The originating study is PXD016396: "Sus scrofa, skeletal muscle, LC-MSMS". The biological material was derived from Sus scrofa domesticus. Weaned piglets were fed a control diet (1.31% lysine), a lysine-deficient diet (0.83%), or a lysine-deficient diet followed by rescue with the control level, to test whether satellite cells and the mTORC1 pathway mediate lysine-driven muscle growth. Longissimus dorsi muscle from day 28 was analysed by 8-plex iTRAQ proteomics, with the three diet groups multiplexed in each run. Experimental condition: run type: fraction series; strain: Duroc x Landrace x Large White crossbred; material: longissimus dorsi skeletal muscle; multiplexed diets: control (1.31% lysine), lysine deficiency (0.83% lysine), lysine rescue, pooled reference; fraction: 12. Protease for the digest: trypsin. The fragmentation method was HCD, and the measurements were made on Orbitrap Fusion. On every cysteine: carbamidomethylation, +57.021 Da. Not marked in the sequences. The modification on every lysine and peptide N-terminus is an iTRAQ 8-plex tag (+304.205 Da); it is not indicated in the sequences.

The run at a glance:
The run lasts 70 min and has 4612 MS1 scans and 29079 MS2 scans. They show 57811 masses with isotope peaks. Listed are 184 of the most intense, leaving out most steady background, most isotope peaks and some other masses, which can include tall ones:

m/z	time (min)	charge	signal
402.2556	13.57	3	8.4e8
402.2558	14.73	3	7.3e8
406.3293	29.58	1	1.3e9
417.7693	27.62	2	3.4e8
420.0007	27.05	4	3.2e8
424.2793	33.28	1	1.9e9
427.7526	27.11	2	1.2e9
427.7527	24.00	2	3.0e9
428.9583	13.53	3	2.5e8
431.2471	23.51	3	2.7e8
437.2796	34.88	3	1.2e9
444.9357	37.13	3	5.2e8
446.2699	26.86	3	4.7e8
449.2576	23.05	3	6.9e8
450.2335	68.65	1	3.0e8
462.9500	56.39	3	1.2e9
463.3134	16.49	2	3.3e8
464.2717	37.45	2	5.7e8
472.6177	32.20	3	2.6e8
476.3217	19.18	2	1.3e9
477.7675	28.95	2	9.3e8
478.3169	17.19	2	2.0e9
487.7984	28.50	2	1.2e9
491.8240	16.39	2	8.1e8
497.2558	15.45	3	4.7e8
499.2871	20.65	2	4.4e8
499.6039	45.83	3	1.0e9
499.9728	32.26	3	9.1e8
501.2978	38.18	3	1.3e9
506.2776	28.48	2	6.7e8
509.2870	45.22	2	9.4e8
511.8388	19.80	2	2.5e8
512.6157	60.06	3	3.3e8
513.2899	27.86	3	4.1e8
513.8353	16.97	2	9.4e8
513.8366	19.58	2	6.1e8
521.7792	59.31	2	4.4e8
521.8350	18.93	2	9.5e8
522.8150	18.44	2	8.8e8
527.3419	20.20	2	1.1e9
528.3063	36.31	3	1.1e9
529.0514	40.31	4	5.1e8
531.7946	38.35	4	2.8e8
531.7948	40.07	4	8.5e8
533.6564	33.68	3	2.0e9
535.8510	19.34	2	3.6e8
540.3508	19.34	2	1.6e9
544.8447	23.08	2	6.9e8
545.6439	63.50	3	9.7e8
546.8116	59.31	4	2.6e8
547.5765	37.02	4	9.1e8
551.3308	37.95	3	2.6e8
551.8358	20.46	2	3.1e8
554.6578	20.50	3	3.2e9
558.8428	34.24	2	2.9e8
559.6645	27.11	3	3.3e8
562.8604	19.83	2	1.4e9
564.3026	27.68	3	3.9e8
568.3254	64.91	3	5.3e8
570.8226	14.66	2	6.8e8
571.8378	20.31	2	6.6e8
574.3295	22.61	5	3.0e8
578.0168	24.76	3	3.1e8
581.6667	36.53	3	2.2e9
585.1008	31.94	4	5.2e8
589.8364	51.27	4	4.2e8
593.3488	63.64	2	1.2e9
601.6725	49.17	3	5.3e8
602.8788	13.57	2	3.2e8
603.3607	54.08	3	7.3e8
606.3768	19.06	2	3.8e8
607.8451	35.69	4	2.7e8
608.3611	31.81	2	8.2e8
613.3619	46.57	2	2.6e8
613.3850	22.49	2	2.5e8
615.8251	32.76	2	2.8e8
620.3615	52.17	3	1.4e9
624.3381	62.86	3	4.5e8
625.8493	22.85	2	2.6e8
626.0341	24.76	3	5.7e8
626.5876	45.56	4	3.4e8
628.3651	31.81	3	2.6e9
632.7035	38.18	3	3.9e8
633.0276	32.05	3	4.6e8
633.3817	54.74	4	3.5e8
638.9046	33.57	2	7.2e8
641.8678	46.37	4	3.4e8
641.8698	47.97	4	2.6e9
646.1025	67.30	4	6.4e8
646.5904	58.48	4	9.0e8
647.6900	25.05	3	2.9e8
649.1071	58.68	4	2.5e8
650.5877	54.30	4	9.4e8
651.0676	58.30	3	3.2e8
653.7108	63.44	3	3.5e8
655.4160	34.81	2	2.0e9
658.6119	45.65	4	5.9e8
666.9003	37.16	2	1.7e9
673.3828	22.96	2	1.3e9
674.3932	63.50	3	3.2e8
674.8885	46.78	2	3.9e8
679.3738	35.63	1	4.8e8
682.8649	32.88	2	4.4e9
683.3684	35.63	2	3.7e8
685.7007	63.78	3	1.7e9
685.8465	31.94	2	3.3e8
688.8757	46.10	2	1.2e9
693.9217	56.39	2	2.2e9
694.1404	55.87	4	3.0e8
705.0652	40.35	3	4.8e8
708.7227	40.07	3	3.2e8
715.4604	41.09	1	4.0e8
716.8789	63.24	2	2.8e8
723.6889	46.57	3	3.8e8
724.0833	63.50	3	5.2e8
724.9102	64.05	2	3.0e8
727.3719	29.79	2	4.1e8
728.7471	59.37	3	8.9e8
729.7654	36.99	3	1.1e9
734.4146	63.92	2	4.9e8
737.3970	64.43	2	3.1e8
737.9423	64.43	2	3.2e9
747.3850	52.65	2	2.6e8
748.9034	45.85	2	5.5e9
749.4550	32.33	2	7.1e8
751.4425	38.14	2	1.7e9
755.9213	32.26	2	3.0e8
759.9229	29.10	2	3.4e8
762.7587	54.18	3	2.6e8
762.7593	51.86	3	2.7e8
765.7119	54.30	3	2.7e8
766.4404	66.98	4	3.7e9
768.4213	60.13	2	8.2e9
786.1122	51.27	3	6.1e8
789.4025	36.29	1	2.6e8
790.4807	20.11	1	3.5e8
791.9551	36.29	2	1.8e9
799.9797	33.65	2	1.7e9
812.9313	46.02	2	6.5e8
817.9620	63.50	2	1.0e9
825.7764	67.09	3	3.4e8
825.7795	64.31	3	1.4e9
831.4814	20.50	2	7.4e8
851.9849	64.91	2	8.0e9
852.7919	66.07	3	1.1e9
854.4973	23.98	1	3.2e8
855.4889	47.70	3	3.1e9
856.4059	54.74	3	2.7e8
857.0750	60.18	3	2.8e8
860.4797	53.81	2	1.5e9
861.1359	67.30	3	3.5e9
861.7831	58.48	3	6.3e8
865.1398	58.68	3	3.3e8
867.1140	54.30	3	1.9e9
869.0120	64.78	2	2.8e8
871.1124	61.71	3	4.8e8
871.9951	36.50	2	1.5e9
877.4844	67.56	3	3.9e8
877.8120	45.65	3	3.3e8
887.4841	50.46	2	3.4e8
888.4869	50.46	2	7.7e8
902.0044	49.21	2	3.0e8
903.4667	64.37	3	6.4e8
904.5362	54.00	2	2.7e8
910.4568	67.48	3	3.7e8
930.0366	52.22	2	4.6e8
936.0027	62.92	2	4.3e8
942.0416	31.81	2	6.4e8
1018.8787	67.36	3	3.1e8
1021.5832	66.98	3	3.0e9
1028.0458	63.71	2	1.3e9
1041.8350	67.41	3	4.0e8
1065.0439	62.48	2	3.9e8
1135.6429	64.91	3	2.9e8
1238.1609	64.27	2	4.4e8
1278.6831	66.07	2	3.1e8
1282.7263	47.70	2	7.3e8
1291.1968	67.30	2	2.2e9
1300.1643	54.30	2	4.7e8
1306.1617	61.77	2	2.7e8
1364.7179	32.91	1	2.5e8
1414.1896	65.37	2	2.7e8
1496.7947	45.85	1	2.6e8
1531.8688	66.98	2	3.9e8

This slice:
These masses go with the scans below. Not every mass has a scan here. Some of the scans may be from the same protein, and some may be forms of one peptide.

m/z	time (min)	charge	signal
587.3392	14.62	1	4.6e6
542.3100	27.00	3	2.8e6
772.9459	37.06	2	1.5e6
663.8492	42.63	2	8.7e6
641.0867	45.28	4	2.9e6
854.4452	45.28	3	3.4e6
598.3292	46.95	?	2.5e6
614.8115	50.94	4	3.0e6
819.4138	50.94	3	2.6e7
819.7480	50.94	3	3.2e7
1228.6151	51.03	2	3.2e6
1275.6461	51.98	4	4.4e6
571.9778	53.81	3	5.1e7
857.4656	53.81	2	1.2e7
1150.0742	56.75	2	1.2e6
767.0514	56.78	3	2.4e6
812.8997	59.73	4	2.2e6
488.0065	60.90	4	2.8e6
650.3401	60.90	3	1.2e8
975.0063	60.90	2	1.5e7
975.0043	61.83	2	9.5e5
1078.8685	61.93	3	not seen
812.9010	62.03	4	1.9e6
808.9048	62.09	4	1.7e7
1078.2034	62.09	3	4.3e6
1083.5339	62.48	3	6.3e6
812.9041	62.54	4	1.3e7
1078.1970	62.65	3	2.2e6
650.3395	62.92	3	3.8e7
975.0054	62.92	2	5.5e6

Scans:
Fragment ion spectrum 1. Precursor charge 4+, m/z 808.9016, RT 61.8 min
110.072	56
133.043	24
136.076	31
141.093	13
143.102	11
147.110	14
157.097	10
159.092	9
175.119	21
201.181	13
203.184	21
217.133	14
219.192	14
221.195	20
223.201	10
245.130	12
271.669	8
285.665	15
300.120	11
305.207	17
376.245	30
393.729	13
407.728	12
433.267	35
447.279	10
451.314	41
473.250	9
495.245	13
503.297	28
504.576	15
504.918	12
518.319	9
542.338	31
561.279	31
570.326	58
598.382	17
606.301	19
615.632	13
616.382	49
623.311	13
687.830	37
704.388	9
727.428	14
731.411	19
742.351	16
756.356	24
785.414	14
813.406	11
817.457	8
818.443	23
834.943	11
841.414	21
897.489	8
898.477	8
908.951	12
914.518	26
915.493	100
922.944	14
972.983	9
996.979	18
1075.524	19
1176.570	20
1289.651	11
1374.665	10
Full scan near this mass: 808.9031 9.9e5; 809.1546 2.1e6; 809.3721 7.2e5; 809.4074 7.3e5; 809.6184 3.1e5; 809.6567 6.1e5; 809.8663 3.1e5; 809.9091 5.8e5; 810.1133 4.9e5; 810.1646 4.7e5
Fragment matches:
- y(1), 175.119
- y(5), 503.297
- y(6), 616.382
- y(7), 731.411
- y(8), 818.443
- y(9), 915.493
- y(10), 1075.524
- y(11), 1176.570
- y(12), 1289.651
- b(1), 376.245
- b(2), 433.267
- b(3), 570.326
- b(3)^2+, 285.665
- b(5)^2+, 407.728
- b(6)^2+, 473.250
- b(8)^2+, 623.311
- b(9), 1374.665
- b(9)^2+, 687.830
- b(10)^2+, 756.356
- b(10)^3+, 504.576
- b(12)^2+, 841.414
- b(12)^3+, 561.279
- b(13)^2+, 922.944
- b(13)^3+, 615.632
- y(9)-H2O, 897.489
- y(9)-NH3, 898.477
- a(3), 542.338
- int. PF-CO, 217.133
- int. PF, 245.130
- int. PSN[Deamidated], 300.120
- imm(H), 110.072
- imm(C(cam)), 133.043
- imm(Y), 136.076
- imm(W), 159.092
Plausible peptides: {"AGHPFMWNEHLGYVLTCPSN[Deamidated]LGTGLR": "99%"}
Protein: Creatine kinase M-type (CKM, Q5XLD3)

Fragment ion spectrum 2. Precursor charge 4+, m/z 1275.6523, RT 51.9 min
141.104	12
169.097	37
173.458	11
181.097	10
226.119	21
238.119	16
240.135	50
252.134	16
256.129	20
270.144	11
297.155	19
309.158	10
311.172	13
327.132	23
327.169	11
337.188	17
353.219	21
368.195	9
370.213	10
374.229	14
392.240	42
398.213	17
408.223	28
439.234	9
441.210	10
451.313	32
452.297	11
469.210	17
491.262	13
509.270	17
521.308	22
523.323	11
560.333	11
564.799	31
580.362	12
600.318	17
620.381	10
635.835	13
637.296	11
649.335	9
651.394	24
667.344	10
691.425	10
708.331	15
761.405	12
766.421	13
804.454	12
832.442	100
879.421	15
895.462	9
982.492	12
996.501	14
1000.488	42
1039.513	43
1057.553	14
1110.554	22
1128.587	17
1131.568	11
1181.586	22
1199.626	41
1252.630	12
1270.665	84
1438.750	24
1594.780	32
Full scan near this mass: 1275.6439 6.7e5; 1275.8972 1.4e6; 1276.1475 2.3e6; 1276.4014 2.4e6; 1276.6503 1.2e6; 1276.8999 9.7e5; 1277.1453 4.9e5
Fragment matches:
- y(1), 451.313
- y(14)^2+, 996.501
- b(27)^3+, 1131.568
Plausible peptides: {"FDVNTSAVQVLIEHIGNLDRAYEFAERCNEPAVWSQLAK selected as M+1": "25%", "SNAHYNLQNAFNLAEQHLGLTKLLDPEDISVDHPDEK selected as M+1": "15%"}

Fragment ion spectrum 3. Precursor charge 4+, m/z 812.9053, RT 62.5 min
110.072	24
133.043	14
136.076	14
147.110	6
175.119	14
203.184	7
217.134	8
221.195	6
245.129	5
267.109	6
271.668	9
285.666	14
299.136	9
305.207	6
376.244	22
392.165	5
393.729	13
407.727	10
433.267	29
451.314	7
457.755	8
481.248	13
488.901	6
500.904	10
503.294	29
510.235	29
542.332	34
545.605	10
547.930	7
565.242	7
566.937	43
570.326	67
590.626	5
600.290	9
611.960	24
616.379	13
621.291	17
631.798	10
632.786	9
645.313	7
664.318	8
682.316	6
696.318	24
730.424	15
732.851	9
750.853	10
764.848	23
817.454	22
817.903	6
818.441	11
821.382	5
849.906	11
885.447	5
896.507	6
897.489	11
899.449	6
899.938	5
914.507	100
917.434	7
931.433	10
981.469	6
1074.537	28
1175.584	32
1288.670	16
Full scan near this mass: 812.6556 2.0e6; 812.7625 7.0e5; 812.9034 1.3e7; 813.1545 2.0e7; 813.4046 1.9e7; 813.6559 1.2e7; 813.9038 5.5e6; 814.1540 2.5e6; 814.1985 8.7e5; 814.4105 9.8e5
Compared with scan 1, the neutral mass is about 16.01 Da heavier. Recurring here: that scan's b(1), b(2), b(3), b(3)^2+, b(5)^2+, y(1), y(5) and y(6). Moved by the same mass, divided by the ion's charge: that scan's b(6)^2+ to 481.248.
Fragment matches:
- y(1), 175.119
- y(5), 503.294
- y(6), 616.379
- y(7), 730.424
- y(8), 817.454
- y(9), 914.507
- y(9)^2+, 457.755
- y(10), 1074.537
- y(11), 1175.584
- y(12), 1288.670
- b(1), 376.244
- b(2), 433.267
- b(3), 570.326
- b(3)^2+, 285.666
- b(5)^2+, 407.727
- b(6)^2+, 481.248
- b(8)^2+, 631.798
- b(9)^2+, 696.318
- b(10)^2+, 764.848
- b(10)^3+, 510.235
- b(11)^2+, 821.382
- b(11)^3+, 547.930
- b(12)^2+, 849.906
- b(12)^3+, 566.937
- b(13)^2+, 931.433
- b(13)^3+, 621.291
- y(9)-H2O, 896.507
- y(9)-NH3, 897.489
- a(3), 542.332
- int. PF-CO, 217.134
- int. PF, 245.129
- int. EH, 267.109
- int. PSN, 299.136
- int. PFM[Oxidation], 392.165
- imm(H), 110.072
- imm(C(cam)), 133.043
- imm(Y), 136.076
Plausible peptides: {"AGHPFM[Oxidation]WN[Deamidated]EHLGYVLTCPSNLGTGLR": "90%"}
Protein: Creatine kinase M-type (CKM, Q5XLD3)

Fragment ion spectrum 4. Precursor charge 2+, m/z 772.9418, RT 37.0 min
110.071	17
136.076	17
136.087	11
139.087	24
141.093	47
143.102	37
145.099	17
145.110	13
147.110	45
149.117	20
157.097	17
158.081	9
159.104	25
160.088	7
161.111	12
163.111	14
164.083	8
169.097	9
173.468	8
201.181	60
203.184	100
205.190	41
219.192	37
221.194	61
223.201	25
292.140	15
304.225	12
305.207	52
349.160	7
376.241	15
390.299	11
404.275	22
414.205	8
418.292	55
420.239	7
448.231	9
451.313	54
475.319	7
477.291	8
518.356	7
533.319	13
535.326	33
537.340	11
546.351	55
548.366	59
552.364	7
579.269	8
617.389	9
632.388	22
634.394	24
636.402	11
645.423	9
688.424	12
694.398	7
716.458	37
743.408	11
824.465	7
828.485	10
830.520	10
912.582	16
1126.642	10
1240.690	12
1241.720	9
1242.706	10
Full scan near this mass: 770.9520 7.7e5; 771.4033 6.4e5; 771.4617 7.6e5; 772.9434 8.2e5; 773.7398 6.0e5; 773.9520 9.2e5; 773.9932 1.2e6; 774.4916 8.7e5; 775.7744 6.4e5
Fragment matches:
- y(1), 451.313
- y(4), 694.398
- b(1), 418.292
- b(2), 546.351
- b(3), 617.389
- b(4), 688.424
- a(1), 390.299
- a(2), 518.356
- imm(Y), 136.076
Plausible peptides: {"LQAAYAGDK": "99%"}
Protein: Spectrin beta chain (A0A480YNX2)

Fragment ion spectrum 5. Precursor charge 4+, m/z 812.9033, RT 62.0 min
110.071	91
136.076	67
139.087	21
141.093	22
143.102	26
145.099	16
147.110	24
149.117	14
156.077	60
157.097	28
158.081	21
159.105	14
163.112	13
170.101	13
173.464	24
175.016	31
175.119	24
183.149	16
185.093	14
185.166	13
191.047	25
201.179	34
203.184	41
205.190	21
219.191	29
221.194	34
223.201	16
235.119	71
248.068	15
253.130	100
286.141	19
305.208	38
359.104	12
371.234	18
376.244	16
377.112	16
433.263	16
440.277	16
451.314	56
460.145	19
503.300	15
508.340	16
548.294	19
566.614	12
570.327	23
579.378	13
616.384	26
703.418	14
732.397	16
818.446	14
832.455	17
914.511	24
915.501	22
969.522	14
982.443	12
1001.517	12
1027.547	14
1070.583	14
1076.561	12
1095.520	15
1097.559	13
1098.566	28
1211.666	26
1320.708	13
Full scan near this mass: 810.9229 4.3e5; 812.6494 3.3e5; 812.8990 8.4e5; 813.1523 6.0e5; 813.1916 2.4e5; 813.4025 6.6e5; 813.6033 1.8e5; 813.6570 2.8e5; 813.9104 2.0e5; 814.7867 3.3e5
Fragment matches:
- y(1), 175.119
- y(5), 503.300
- y(6), 616.384
- y(9), 914.511
- b(1), 376.244
- b(2), 433.263
- b(3), 570.327
- b(12)^3+, 566.614
- imm(H), 110.071
- imm(Y), 136.076
Plausible peptides: {"AGHPFM[Oxidation]WNEHLGYVLTCPSNLGTGLR selected as M+1": "15%", "AGHPFM[Oxidation]WNEHLGYVLTCPSN[Deamidated]LGTGLR": "15%"}
Protein: Creatine kinase M-type (CKM, Q5XLD3), if the peptide is right

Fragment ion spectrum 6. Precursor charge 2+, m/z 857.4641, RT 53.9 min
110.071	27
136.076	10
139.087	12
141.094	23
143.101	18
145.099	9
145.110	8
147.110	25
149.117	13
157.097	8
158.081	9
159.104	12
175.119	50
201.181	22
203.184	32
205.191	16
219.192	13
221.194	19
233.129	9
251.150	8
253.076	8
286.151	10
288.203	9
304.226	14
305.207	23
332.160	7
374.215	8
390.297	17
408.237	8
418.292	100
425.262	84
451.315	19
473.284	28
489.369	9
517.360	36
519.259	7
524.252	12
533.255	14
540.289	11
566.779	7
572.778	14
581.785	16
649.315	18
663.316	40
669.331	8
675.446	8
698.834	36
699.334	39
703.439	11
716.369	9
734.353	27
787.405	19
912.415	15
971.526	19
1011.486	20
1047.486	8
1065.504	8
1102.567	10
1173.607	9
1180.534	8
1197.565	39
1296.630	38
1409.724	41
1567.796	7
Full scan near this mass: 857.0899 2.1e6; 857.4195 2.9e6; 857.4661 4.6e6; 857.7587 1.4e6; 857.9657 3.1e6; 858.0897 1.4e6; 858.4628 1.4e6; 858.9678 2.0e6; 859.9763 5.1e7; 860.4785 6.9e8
Fragment matches:
- y(1), 175.119
- y(2), 288.203
- y(3), 425.262
- y(4), 540.289
- y(5), 669.331
- y(7), 912.415
- y(8), 1011.486
- y(9), 1197.565
- y(10), 1296.630
- b(1), 418.292
- b(2), 517.360
- b(3), 703.439
- y(3)-NH3, 408.237
- y(9)-NH3, 1180.534
- a(1), 390.297
- a(2), 489.369
- a(3), 675.446
- int. HL, 251.150
- imm(H), 110.071
Plausible peptides: {"LVWVNEEDHLR": "99%"}
Protein: Creatine kinase M-type (CKM, Q5XLD3)

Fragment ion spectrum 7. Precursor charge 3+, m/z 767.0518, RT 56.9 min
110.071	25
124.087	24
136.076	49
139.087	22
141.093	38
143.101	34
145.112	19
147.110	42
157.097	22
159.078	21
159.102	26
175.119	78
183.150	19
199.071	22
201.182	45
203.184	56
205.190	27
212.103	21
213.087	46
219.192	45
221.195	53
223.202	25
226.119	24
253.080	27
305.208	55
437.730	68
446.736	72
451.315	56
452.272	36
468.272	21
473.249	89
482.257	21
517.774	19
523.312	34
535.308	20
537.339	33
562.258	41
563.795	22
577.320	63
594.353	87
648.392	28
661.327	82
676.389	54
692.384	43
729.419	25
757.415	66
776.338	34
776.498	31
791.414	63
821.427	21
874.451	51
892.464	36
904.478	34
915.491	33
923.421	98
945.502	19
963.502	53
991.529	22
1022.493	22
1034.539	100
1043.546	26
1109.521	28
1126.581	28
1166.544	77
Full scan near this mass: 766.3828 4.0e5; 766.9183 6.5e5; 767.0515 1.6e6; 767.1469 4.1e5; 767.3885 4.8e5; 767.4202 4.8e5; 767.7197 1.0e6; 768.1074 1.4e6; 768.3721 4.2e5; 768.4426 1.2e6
Fragment matches:
- y(1), 175.119
- y(5), 562.258
- y(6), 661.327
- y(7), 776.338
- y(8), 923.421
- y(9), 1022.493
- y(10), 1109.521
- y(11), 1166.544
- b(4), 577.320
- b(5), 676.389
- b(6), 791.414
- b(7), 892.464
- b(8), 963.502
- b(9), 1034.539
- b(7)-H2O, 874.451
- b(8)-H2O, 945.502
- a(5), 648.392
Plausible peptides: {"GTGGVDTAAVGSVFDVSNADR": "99%"}
Protein: Creatine kinase M-type (CKM, Q5XLD3)

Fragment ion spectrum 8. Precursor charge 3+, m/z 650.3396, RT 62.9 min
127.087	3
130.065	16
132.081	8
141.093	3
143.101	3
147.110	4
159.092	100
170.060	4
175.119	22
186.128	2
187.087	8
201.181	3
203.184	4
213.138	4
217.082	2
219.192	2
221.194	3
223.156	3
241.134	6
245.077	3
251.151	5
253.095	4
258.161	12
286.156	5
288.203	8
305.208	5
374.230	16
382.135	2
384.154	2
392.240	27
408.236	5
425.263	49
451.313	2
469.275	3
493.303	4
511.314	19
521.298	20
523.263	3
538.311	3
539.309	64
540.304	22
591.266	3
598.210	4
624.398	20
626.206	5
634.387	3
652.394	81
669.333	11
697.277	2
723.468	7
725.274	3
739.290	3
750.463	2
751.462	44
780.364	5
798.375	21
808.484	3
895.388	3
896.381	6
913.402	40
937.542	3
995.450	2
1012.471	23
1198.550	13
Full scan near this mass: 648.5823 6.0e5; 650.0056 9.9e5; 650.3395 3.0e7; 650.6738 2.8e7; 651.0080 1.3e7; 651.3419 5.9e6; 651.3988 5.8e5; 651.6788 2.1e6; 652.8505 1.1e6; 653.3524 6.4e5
Relative to scan 6, this peptide measures about 235.08 Da heavier. Shared peaks include that scan's y(1), y(2), y(3) and y(5).
Fragment matches:
- y(1), 175.119
- y(2), 288.203
- y(3), 425.263
- y(3)^2+, 213.138
- y(5), 669.333
- y(6), 798.375
- y(7), 913.402
- y(8), 1012.471
- y(9), 1198.550
- b(2), 539.309
- b(3), 652.394
- b(4), 751.462
- b(5), 937.542
- y(3)-NH3, 408.236
- y(4)-NH3, 523.263
- y(6)-H2O, 780.364
- y(7)-H2O, 895.388
- y(7)-NH3, 896.381
- y(8)-NH3, 995.450
- y(9)-NH3^2+, 591.266
- b(2)-H2O, 521.298
- b(3)-H2O, 634.387
- a(2), 511.314
- a(3), 624.398
- a(4), 723.468
- int. N[Deamidated]E-CO, 217.082
- int. HL-CO, 223.156
- int. N[Deamidated]E, 245.077
- int. HL, 251.151
- int. DH, 253.095
- int. VW-CO, 258.161
- int. VW, 286.156
- int. EDH, 382.135
- imm(W), 159.092
Plausible peptides: {"SFLVWVN[Deamidated]EEDHLR": "99%"}
Protein: Creatine kinase M-type (CKM, Q5XLD3)

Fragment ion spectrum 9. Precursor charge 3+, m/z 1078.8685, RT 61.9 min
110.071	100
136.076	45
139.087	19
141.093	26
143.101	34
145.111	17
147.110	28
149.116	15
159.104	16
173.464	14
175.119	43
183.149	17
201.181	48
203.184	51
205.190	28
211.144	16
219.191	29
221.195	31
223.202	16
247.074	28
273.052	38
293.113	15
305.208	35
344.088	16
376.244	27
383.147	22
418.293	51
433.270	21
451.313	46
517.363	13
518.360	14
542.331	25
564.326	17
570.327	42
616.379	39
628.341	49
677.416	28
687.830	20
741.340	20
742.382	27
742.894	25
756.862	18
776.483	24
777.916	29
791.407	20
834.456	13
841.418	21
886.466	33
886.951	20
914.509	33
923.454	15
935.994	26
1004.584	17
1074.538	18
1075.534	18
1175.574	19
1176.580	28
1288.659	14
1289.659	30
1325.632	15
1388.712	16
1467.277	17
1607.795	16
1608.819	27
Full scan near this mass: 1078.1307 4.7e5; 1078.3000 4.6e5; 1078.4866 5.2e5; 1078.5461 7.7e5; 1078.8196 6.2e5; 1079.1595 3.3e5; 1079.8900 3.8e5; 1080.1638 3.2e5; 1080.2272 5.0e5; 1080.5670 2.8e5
Fragment matches:
- y(1), 175.119
- y(6), 616.379
- y(9), 914.509
- y(10), 1074.538
- y(11), 1175.574
- y(12), 1288.659
- y(15), 1607.795
- b(1), 376.244
- b(2), 433.270
- b(3), 570.327
- b(9)^2+, 687.830
- b(12)^2+, 841.418
- a(3), 542.331
- imm(H), 110.071
- imm(Y), 136.076
- y(10) iso1, 1075.534
- y(11) iso1, 1176.580
- y(12) iso1, 1289.659
Plausible peptides: {"AGHPFMWNEHLGYVLTCPSNLGTGLR selected as M+3": "50%", "AGHPFMWNEHLGYVLTCPSN[Deamidated]LGTGLR selected as M+2": "30%", "AGHPFMWN[Deamidated]EHLGYVLTCPSNLGTGLR selected as M+2": "5%"}
Protein: Creatine kinase M-type (CKM, Q5XLD3)

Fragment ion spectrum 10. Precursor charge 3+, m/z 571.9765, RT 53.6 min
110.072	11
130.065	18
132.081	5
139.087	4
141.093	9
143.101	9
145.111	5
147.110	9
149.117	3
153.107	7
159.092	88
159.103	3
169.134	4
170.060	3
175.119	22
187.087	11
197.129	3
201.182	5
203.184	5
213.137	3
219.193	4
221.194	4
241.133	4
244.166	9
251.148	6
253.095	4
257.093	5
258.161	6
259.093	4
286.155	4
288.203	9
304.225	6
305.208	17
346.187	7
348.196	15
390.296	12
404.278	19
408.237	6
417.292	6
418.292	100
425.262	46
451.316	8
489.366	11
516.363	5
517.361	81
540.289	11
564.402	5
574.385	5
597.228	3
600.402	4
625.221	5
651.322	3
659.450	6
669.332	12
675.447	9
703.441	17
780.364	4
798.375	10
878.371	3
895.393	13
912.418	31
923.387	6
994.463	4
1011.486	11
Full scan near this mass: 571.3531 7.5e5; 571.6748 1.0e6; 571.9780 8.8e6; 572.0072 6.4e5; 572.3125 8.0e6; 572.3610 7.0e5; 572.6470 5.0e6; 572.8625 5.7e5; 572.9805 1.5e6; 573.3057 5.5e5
The same neutral mass as scan 6, in a different charge state and at about the same time. Shared peaks include that scan's b(3), y(1), y(2), y(3), y(4), y(5), y(7) and y(8).
Fragment matches:
- y(1), 175.119
- y(2), 288.203
- y(3), 425.262
- y(3)^2+, 213.137
- y(4), 540.289
- y(5), 669.332
- y(6), 798.375
- y(7), 912.418
- y(8), 1011.486
- b(2), 517.361
- b(3), 703.441
- y(3)-NH3, 408.237
- y(5)-H2O, 651.322
- y(6)-H2O, 780.364
- y(7)-NH3, 895.393
- y(8)-NH3, 994.463
- a(2), 489.366
- a(3), 675.447
- int. HL, 251.148
- int. DH, 253.095
- int. VW-CO, 258.161
- int. EE, 259.093
- int. VW, 286.155
- imm(H), 110.072
- imm(W), 159.092
Plausible peptides: {"LVWVNEEDHLR": "99%"}
Protein: Creatine kinase M-type (CKM, Q5XLD3)

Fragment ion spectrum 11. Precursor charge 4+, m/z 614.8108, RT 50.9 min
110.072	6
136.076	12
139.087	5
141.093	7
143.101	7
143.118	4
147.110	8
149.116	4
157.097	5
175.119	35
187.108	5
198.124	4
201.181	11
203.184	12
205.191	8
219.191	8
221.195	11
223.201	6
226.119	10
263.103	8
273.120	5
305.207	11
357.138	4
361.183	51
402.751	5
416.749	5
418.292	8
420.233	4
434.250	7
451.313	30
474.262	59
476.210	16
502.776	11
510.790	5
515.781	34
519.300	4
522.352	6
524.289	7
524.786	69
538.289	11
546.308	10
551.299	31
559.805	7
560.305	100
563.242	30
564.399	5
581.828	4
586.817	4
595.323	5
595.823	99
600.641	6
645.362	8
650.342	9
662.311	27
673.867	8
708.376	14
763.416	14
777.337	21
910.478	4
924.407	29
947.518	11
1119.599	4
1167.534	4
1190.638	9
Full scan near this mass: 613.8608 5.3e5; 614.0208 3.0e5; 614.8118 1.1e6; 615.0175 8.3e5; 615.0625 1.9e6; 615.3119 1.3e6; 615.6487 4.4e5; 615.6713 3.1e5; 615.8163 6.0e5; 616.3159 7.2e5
Fragment matches:
- y(1), 175.119
- y(3), 361.183
- y(4), 476.210
- y(5), 563.242
- y(6), 662.311
- y(7), 777.337
- y(8), 924.407
- y(11), 1167.534
- b(6)^2+, 416.749
- b(7), 947.518
- b(7)^2+, 474.262
- b(8)^2+, 524.786
- b(9), 1119.599
- b(9)^2+, 560.305
- b(10), 1190.638
- b(10)^2+, 595.823
- b(11)^2+, 645.362
- b(12)^2+, 673.867
- y(2)-NH3, 273.120
- b(8)-H2O^2+, 515.781
- b(9)-H2O^2+, 551.299
- b(10)-H2O^2+, 586.817
- b(13)-H2O^2+, 708.376
- int. GV, 157.097
- int. SV, 187.108
- int. FD, 263.103
Plausible peptides: {"RGTGGVDTAAVGSVFDVSN[Deamidated]ADR": "99%"}
Protein: Creatine kinase M-type (CKM, Q5XLD3)

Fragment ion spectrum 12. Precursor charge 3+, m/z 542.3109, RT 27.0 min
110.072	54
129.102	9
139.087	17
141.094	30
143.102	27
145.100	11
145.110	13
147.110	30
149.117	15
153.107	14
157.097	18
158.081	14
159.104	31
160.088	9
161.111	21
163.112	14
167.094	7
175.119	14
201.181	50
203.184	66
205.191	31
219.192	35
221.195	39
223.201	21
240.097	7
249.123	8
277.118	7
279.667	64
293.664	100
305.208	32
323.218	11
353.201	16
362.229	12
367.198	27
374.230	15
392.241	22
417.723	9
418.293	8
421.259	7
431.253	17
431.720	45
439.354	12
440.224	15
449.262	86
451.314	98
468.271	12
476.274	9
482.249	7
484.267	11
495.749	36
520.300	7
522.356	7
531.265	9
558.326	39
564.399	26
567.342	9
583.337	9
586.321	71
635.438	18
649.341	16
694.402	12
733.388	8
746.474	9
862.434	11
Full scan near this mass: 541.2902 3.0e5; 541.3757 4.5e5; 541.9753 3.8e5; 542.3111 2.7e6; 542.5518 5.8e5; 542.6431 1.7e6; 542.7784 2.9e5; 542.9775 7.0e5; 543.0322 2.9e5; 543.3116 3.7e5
Fragment matches:
- y(1), 451.314
- y(2), 564.399
- y(3), 635.438
- y(6)^2+, 520.300
- b(1), 392.241
- b(2), 449.262
- b(3), 586.321
- b(3)^2+, 293.664
- b(4), 733.388
- b(4)^2+, 367.198
- b(5), 862.434
- b(5)^2+, 431.720
- b(6)^2+, 495.749
- b(7)^2+, 531.265
- y(4)-NH3, 746.474
- b(2)-H2O, 431.253
- a(3), 558.326
- int. FE-CO, 249.123
- int. FE, 277.118
- imm(H), 110.072
- whole tag, 305.208
Plausible peptides: {"SGHFEQAIK": "99%"}
Protein: Spectrin beta chain (A0A480YNX2)

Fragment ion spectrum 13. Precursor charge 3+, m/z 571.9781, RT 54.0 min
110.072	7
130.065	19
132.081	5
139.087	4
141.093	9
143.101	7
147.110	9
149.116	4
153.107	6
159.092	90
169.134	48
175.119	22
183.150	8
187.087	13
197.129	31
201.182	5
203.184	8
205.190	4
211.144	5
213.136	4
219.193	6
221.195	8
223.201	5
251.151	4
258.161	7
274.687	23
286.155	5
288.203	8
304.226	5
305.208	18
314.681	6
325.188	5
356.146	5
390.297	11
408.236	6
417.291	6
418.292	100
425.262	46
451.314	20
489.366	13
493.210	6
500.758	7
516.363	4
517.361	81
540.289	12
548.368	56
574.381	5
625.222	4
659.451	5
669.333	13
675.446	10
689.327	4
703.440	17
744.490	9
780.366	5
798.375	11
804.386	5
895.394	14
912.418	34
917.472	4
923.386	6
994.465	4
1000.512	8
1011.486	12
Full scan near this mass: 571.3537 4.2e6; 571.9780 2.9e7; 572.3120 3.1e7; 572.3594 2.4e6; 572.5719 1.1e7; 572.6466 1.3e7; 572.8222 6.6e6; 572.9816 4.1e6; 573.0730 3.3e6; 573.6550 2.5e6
Same neutral mass as scan 6, at another charge and at about the same time. Shared peaks include that scan's b(3), y(1), y(2), y(3), y(4), y(5), y(7) and y(8).
Fragment matches:
- y(1), 175.119
- y(2), 288.203
- y(3), 425.262
- y(3)^2+, 213.136
- y(4), 540.289
- y(5), 669.333
- y(6), 798.375
- y(7), 912.418
- y(8), 1011.486
- b(2), 517.361
- b(3), 703.440
- y(3)-NH3, 408.236
- y(6)-H2O, 780.366
- y(7)-NH3, 895.394
- y(8)-NH3, 994.465
- a(2), 489.366
- a(3), 675.446
- int. HL, 251.151
- int. VW-CO, 258.161
- int. VW, 286.155
- imm(H), 110.072
- imm(W), 159.092
Plausible peptides: {"LVWVNEEDHLR": "99%"}
Protein: Creatine kinase M-type (CKM, Q5XLD3)

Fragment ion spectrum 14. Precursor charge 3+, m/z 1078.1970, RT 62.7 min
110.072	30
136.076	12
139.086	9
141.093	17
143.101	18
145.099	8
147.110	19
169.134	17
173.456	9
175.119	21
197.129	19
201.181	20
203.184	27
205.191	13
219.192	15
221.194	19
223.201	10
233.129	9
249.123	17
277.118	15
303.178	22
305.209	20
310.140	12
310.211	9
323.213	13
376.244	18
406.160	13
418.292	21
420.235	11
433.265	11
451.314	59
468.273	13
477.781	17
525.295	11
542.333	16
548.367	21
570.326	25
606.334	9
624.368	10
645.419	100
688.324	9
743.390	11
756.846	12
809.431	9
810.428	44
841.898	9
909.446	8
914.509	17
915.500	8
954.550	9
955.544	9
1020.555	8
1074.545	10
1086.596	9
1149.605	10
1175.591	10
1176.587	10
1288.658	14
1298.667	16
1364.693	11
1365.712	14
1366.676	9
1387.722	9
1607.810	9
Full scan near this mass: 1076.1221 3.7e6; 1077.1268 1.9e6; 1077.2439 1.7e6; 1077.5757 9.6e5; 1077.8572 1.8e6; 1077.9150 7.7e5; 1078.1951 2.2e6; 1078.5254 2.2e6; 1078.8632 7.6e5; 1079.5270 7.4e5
The same neutral mass as scan 1, at another charge. A modification may sit on another residue here, which would move the fragments between the two sites. Recurring here: scan 1's b(1), b(2), b(3) and y(1).
Fragment matches:
- y(1), 175.119
- y(9), 914.509
- y(10), 1074.545
- y(11), 1175.591
- y(12), 1288.658
- y(13), 1387.722
- y(15), 1607.810
- b(1), 376.244
- b(2), 433.265
- b(3), 570.326
- b(9)^2+, 688.324
- b(10)^2+, 756.846
- b(12)^2+, 841.898
- a(3), 542.333
- imm(H), 110.072
- imm(Y), 136.076
- whole tag, 305.209
- y(11) iso1, 1176.587
Plausible peptides: {"AGHPFMWN[Deamidated]EHLGYVLTCPSNLGTGLR": "85%"}
Protein: Creatine kinase M-type (CKM, Q5XLD3)

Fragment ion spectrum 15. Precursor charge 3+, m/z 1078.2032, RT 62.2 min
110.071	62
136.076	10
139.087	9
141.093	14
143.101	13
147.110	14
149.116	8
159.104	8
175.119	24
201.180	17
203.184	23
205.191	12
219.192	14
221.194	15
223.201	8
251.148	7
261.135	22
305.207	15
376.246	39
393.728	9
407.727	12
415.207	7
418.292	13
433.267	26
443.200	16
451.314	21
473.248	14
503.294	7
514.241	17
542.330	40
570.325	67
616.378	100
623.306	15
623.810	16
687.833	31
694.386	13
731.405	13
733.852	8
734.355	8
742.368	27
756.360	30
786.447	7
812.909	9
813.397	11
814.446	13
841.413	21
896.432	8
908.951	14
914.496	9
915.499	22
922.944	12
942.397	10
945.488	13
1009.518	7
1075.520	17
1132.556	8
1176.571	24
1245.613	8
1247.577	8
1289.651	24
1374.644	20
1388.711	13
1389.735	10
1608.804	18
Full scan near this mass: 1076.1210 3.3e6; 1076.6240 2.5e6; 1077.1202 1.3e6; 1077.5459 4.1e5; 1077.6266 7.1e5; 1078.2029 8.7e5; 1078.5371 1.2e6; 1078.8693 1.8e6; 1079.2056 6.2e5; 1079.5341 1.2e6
Same neutral mass as scan 1, in a different charge state and at about the same time. Recurring here: scan 1's y(1), y(5), y(6), y(7), y(9), y(10), y(11) and y(12).
Fragment matches:
- y(1), 175.119
- y(5), 503.294
- y(6), 616.378
- y(7), 731.405
- y(9), 915.499
- y(10), 1075.520
- y(11), 1176.571
- y(12), 1289.651
- y(13), 1388.711
- y(15), 1608.804
- b(1), 376.246
- b(2), 433.267
- b(3), 570.325
- b(5), 814.446
- b(5)^2+, 407.727
- b(6), 945.488
- b(6)^2+, 473.248
- b(8), 1245.613
- b(8)^2+, 623.306
- b(9), 1374.644
- b(9)^2+, 687.833
- b(10)^2+, 756.360
- b(11)^2+, 812.909
- b(12)^2+, 841.413
- b(13)^2+, 922.944
- a(3), 542.330
- int. HL, 251.148
- imm(H), 110.071
- imm(Y), 136.076
- b(8)^2+ iso1, 623.810
Plausible peptides: {"AGHPFMWNEHLGYVLTCPSN[Deamidated]LGTGLR": "99%"}
Protein: Creatine kinase M-type (CKM, Q5XLD3)

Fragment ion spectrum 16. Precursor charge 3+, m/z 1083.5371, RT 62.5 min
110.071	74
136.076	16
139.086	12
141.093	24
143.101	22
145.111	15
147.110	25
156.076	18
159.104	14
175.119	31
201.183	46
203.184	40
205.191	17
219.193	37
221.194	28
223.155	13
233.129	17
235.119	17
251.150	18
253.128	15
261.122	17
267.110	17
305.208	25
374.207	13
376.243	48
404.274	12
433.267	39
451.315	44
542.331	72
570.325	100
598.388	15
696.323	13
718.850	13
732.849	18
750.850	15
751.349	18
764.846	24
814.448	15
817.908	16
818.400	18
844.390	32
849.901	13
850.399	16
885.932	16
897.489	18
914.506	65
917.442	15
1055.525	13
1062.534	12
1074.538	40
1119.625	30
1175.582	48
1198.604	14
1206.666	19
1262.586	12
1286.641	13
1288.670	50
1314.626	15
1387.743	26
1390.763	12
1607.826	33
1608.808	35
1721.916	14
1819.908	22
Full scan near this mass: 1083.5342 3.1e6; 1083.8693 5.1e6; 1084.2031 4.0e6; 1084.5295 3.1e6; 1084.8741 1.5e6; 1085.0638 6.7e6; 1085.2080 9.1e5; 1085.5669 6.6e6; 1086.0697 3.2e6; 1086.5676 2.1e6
Same neutral mass as scan 3, at another charge and at about the same time. Shared peaks include scan 3's b(9)^2+, b(10)^2+, b(12)^2+, y(1), y(9), y(10), y(11) and y(12).
Fragment matches:
- y(1), 175.119
- y(9), 914.506
- y(10), 1074.538
- y(11), 1175.582
- y(12), 1288.670
- y(13), 1387.743
- y(15), 1607.826
- b(1), 376.243
- b(2), 433.267
- b(3), 570.325
- b(5), 814.448
- b(8), 1262.586
- b(9)^2+, 696.323
- b(10)^2+, 764.846
- b(12)^2+, 849.901
- y(9)-NH3, 897.489
- a(3), 542.331
- int. HL-CO, 223.155
- int. HP, 235.119
- int. HL, 251.150
- int. EH, 267.110
- imm(H), 110.071
- imm(Y), 136.076
- b(12)^2+ iso1, 850.399
Plausible peptides: {"AGHPFM[Oxidation]WN[Deamidated]EHLGYVLTCPSNLGTGLR": "85%", "AGHPFMW[Oxidation]N[Deamidated]EHLGYVLTCPSNLGTGLR": "10%"}
Protein: Creatine kinase M-type (CKM, Q5XLD3)

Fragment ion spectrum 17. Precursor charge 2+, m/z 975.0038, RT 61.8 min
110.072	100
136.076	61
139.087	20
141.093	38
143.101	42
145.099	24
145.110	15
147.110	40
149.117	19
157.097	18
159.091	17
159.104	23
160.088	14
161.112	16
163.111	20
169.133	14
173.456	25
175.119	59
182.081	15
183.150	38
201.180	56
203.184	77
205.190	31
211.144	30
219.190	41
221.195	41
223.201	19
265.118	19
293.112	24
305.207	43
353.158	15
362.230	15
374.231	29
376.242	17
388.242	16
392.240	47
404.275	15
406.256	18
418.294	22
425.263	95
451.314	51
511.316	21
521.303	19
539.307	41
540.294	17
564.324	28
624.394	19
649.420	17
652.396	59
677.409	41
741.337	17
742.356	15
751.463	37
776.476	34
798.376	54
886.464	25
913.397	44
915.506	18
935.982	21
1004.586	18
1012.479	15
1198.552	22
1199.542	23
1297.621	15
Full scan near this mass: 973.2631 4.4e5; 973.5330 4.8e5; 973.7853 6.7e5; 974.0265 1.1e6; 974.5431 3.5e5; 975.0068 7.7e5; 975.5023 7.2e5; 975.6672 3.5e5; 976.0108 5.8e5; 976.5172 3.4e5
Same neutral mass as scan 8, in a different charge state. Recurring here: that scan's b(3), b(4), y(1), y(3), y(6), y(7), y(8) and y(9).
Fragment matches:
- y(1), 175.119
- y(3), 425.263
- y(4), 540.294
- y(6), 798.376
- y(7), 913.397
- y(8), 1012.479
- y(9), 1198.552
- y(10), 1297.621
- b(1), 392.240
- b(2), 539.307
- b(3), 652.396
- b(4), 751.463
- b(2)-H2O, 521.303
- a(2), 511.316
- a(3), 624.394
- imm(H), 110.072
- imm(W), 159.091
Plausible peptides: {"SFLVWVN[Deamidated]EEDHLR": "99%"}
Protein: Creatine kinase M-type (CKM, Q5XLD3)

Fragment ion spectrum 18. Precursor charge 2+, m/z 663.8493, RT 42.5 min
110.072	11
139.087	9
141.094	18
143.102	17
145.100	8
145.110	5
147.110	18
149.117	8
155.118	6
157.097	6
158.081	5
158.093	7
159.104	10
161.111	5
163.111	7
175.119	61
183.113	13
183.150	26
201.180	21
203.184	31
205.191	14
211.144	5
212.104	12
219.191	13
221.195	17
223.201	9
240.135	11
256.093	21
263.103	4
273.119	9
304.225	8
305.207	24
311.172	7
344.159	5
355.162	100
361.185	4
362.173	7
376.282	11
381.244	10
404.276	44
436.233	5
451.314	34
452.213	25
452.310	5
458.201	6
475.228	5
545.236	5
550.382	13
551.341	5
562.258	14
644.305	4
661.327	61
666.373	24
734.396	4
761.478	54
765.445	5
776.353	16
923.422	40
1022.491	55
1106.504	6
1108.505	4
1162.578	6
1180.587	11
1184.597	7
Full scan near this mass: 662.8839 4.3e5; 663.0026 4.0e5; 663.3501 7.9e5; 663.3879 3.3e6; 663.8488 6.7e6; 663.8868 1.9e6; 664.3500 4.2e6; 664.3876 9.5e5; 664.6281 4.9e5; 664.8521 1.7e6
Against scan 7, this peptide measures about 972.45 Da lighter. Shared peaks include scan 7's y(1), y(5), y(6), y(7) and y(8).
Fragment matches:
- y(1), 175.119
- y(3), 361.185
- y(4), 475.228
- y(5), 562.258
- y(6), 661.327
- y(7), 776.353
- y(8), 923.422
- b(1), 404.276
- b(3), 666.373
- b(4), 765.445
- y(1)-NH3, 158.093
- y(2)-NH3, 273.119
- y(3)-NH3, 344.159
- y(4)-NH3, 458.201
- y(5)-NH3, 545.236
- y(6)-NH3, 644.305
- a(1), 376.282
- int. FDV, 362.173
Plausible peptides: {"VFDVSNADR": "99%"}
Protein: Creatine kinase M-type (CKM, Q5XLD3) (or a close relative)

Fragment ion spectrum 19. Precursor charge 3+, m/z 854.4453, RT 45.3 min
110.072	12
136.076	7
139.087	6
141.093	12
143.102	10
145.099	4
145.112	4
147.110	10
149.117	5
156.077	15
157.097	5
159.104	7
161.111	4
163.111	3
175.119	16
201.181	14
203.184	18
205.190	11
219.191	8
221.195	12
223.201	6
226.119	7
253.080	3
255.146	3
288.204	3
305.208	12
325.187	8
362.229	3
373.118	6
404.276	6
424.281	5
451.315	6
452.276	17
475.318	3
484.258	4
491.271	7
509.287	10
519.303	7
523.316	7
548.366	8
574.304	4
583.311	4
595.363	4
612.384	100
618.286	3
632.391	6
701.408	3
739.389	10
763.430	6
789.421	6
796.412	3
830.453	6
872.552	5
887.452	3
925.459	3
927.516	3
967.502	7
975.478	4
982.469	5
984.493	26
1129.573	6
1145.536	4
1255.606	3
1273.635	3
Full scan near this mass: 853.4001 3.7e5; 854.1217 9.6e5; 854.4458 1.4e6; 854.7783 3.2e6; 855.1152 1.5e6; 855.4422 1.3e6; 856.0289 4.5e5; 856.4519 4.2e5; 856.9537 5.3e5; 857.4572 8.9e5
Fragment matches:
- y(1), 175.119
- y(2), 288.204
- y(5), 612.384
- y(7), 887.452
- y(8), 984.493
- b(1), 452.276
- b(2), 523.316
- b(4), 739.389
- b(5), 796.412
- b(6), 925.459
- b(7), 982.469
- b(8), 1145.536
- b(9)^2+, 789.421
- b(12)^2+, 975.478
- y(5)-NH3, 595.363
- a(1), 424.281
- int. PQ, 226.119
- int. PQV, 325.187
- int. PCD, 373.118
- imm(Y), 136.076
Plausible peptides: {"FATDGEGYKPCDPQVIR": "99%"}
Protein: Spectrin beta chain (A0A480YNX2)

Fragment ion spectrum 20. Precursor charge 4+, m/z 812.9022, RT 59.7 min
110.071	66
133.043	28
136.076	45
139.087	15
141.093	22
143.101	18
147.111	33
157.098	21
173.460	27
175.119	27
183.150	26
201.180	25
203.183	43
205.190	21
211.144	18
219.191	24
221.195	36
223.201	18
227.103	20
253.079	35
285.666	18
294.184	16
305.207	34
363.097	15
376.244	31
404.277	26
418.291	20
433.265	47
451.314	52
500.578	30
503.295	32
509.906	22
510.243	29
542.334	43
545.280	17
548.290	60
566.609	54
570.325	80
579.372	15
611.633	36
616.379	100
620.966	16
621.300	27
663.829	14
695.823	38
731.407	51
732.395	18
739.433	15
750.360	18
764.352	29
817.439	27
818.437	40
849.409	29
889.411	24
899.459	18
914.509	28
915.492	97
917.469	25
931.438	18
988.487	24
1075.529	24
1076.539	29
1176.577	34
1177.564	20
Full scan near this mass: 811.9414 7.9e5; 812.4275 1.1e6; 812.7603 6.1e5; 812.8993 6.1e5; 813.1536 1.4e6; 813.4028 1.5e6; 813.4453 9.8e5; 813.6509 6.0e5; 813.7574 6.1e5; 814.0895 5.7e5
The same neutral mass as scan 16, in a different charge state, but 3 min earlier. A modification may sit on another residue here, which would move the fragments between the two sites. Recurring here: scan 16's b(1), b(2), b(3) and y(1).
Fragment matches:
- y(1), 175.119
- y(5), 503.295
- y(6), 616.379
- y(7), 731.407
- y(8), 818.437
- y(9), 915.492
- y(10), 1075.529
- y(11), 1176.577
- b(1), 376.244
- b(2), 433.265
- b(3), 570.325
- b(3)^2+, 285.666
- b(9)^2+, 695.823
- b(10)^2+, 764.352
- b(10)^3+, 509.906
- b(12)^2+, 849.409
- b(12)^3+, 566.609
- b(13)^3+, 620.966
- a(3), 542.334
- imm(H), 110.071
- imm(C(cam)), 133.043
- imm(Y), 136.076
- b(10)^3+ iso1, 510.243
- b(13)^3+ iso1, 621.300
- y(10) iso1, 1076.539
Plausible peptides: {"AGHPFM[Oxidation]WNEHLGYVLTCPSN[Deamidated]LGTGLR": "80%", "AGHP[Oxidation]FMWNEHLGYVLTCPSN[Deamidated]LGTGLR": "10%", "AGHPFMW[Oxidation]NEHLGYVLTCPSN[Deamidated]LGTGLR": "5%"}
Protein: Creatine kinase M-type (CKM, Q5XLD3)

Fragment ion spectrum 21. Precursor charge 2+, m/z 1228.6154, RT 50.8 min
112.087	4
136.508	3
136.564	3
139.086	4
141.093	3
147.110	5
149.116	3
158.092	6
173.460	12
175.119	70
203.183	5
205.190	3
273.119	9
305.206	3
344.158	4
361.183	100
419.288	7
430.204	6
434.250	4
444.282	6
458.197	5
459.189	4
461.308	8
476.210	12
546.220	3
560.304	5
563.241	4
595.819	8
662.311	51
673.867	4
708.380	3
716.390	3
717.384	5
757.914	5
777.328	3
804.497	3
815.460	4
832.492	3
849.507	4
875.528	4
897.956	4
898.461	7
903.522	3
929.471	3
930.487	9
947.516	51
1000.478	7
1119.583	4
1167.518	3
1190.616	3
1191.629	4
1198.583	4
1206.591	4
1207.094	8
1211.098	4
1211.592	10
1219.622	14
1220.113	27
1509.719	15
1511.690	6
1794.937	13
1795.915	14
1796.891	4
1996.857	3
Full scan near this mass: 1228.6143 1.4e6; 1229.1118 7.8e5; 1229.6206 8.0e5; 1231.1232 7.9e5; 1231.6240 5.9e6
The same neutral mass as scan 11, at another charge and at about the same time. Shared peaks include that scan's b(12)^2+, y(1), y(3), y(4), y(5), y(6), y(7) and y(11).
Fragment matches:
- y(1), 175.119
- y(3), 361.183
- y(4), 476.210
- y(5), 563.241
- y(6), 662.311
- y(7), 777.328
- y(11), 1167.518
- y(15), 1509.719
- b(1), 461.308
- b(6), 832.492
- b(7), 947.516
- b(12)^2+, 673.867
- b(13)^2+, 717.384
- b(16), 1794.937
- b(16)^2+, 897.956
- y(1)-NH3, 158.092
- y(2)-NH3, 273.119
- y(3)-NH3, 344.158
- y(4)-H2O, 458.197
- y(4)-NH3, 459.189
- y(5)-NH3, 546.220
- b(5)-NH3, 716.390
- b(6)-NH3, 815.460
- b(7)-NH3, 930.487
- b(13)-H2O^2+, 708.380
- b(14)-H2O^2+, 757.914
- a(6), 804.497
- p-H2O^2+, 1219.622
- p-NH3^2+, 1220.113
- imm(R-NH3), 112.087
- b(16)^2+ iso1, 898.461
Plausible peptides: {"RGTGGVDTAAVGSVFDVSN[Deamidated]ADR": "99%"}
Protein: Creatine kinase M-type (CKM, Q5XLD3)

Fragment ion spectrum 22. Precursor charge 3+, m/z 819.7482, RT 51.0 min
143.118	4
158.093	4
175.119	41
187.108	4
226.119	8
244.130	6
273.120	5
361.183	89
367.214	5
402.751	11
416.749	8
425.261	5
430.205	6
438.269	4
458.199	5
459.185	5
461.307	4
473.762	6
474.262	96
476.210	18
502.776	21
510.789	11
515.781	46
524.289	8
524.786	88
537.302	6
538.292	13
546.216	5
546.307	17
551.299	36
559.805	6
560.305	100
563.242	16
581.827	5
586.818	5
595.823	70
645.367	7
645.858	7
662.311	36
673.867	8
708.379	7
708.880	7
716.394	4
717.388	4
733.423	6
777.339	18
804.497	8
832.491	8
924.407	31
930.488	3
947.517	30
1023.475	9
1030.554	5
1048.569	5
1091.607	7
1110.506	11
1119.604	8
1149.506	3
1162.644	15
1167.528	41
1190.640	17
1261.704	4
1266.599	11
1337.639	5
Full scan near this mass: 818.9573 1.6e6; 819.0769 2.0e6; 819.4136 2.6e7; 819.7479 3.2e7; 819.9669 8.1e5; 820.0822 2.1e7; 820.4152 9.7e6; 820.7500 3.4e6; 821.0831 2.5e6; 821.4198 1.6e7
Fragment matches:
- y(1), 175.119
- y(3), 361.183
- y(4), 476.210
- y(5), 563.242
- y(6), 662.311
- y(7), 777.339
- y(8), 924.407
- y(9), 1023.475
- y(10), 1110.506
- y(11), 1167.528
- y(12), 1266.599
- y(13), 1337.639
- b(1), 461.307
- b(5), 733.423
- b(5)^2+, 367.214
- b(6), 832.491
- b(6)^2+, 416.749
- b(7), 947.517
- b(7)^2+, 474.262
- b(8), 1048.569
- b(8)^2+, 524.786
- b(9), 1119.604
- b(9)^2+, 560.305
- b(10), 1190.640
- b(10)^2+, 595.823
- b(11)^2+, 645.367
- b(12)^2+, 673.867
- b(13)^2+, 717.388
- y(1)-NH3, 158.093
- y(2)-NH3, 273.120
- y(4)-H2O, 458.199
- y(4)-NH3, 459.185
- y(5)-NH3, 546.216
- y(11)-H2O, 1149.506
- b(5)-NH3, 716.394
- b(7)-NH3, 930.488
- b(8)-H2O, 1030.554
- b(8)-H2O^2+, 515.781
- b(9)-H2O^2+, 551.299
- b(10)-H2O^2+, 586.818
- b(13)-H2O^2+, 708.379
- b(13)-NH3^2+, 708.880
- a(6), 804.497
- a(9), 1091.607
- a(10), 1162.644
- int. SV, 187.108
- int. TAA-H2O, 226.119
- int. TAA, 244.130
Plausible peptides: {"RGTGGVDTAAVGSVFDVSN[Deamidated]ADR selected as M+1": "90%"}
Protein: Creatine kinase M-type (CKM, Q5XLD3)

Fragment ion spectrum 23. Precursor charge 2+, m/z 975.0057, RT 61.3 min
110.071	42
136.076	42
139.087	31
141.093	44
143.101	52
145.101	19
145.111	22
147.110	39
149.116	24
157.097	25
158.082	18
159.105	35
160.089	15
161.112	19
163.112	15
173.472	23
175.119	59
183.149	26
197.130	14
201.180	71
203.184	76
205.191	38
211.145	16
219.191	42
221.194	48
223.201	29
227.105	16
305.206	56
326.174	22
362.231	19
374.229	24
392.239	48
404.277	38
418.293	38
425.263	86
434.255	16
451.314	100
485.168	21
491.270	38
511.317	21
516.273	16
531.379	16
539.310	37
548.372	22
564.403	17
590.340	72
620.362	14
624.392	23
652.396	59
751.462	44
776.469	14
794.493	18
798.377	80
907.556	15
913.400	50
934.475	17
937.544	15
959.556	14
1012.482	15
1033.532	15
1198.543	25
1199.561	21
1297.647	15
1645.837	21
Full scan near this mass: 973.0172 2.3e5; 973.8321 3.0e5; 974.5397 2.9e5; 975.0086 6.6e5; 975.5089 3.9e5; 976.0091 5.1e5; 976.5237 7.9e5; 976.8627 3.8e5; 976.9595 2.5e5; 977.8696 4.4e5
Same neutral mass as scan 8, at another charge, but 2 min earlier. Shared peaks include that scan's b(4), b(5), y(1), y(3), y(6), y(7), y(8) and y(9).
Fragment matches:
- y(1), 175.119
- y(3), 425.263
- y(6), 798.377
- y(7), 913.400
- y(8), 1012.482
- y(9), 1198.543
- b(1), 392.239
- b(2), 539.310
- b(3), 652.396
- b(4), 751.462
- b(5), 937.544
- a(2), 511.317
- a(3), 624.392
- imm(H), 110.071
Plausible peptides: {"SFLVWVN[Deamidated]EEDHLR": "98%"}
Protein: Creatine kinase M-type (CKM, Q5XLD3)

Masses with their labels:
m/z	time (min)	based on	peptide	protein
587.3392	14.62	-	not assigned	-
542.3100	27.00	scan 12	SGHFEQAIK	Spectrin beta chain (A0A480YNX2)
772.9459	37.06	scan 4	LQAAYAGDK	Spectrin beta chain (A0A480YNX2)
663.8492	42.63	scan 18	VFDVSNADR	CKM (or a close relative)
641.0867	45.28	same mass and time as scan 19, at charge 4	FATDGEGYKPCDPQVIR	Spectrin beta chain (A0A480YNX2)
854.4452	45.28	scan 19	FATDGEGYKPCDPQVIR	Spectrin beta chain (A0A480YNX2)
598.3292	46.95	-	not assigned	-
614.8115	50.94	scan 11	RGTGGVDTAAVGSVFDVSN[Deamidated]ADR	CKM
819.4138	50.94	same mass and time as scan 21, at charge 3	RGTGGVDTAAVGSVFDVSN[Deamidated]ADR	CKM
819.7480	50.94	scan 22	RGTGGVDTAAVGSVFDVSN[Deamidated]ADR selected as M+1	CKM
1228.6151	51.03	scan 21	RGTGGVDTAAVGSVFDVSN[Deamidated]ADR	CKM
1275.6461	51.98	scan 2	FDVNTSAVQVLIEHIGNLDRAYEFAERCNEPAVWSQLAK selected as M+1 (only a guess)	-
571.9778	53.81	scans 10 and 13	LVWVNEEDHLR	CKM
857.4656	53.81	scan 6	LVWVNEEDHLR	CKM
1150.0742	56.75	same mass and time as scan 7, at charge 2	GTGGVDTAAVGSVFDVSNADR	CKM
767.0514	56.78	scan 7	GTGGVDTAAVGSVFDVSNADR	CKM
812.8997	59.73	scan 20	AGHPFM[Oxidation]WNEHLGYVLTCPSN[Deamidated]LGTGLR (site uncertain)	CKM
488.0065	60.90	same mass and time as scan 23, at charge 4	SFLVWVN[Deamidated]EEDHLR	CKM
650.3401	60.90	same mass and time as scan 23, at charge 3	SFLVWVN[Deamidated]EEDHLR	CKM
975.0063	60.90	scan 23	SFLVWVN[Deamidated]EEDHLR	CKM
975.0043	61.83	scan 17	SFLVWVN[Deamidated]EEDHLR	CKM
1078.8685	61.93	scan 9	AGHPFMWNEHLGYVLTCPSNLGTGLR selected as M+3 (uncertain)	CKM
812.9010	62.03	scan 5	AGHPFM[Oxidation]WNEHLGYVLTCPSNLGTGLR selected as M+1 (only a guess)	CKM, if the peptide is right
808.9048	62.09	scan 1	AGHPFMWNEHLGYVLTCPSN[Deamidated]LGTGLR	CKM
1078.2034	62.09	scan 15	AGHPFMWNEHLGYVLTCPSN[Deamidated]LGTGLR	CKM
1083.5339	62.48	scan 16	AGHPFM[Oxidation]WN[Deamidated]EHLGYVLTCPSNLGTGLR (site uncertain)	CKM
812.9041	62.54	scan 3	AGHPFM[Oxidation]WN[Deamidated]EHLGYVLTCPSNLGTGLR	CKM
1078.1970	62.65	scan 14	AGHPFMWN[Deamidated]EHLGYVLTCPSNLGTGLR	CKM
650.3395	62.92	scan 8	SFLVWVN[Deamidated]EEDHLR	CKM
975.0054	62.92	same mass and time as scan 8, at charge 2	SFLVWVN[Deamidated]EEDHLR	CKM

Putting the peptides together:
- Scans 1, 3, 6, 7, 8, 9, 10, 11, 13, 14, 15, 16, 17, 18, 20, 21, 22 and 23: 6 peptides of Creatine kinase M-type (CKM, Q5XLD3). These scans cover residues 224-236, 267-292 and 320-341 of its 381 residues. 1 of the peptides could also come from a close relative. Scan 5 may belong here too.
- Scans 4, 12 and 19: 3 peptides of Spectrin beta chain (A0A480YNX2). These scans cover residues 603-619, 700-708 and 1879-1887 of its 2373 residues.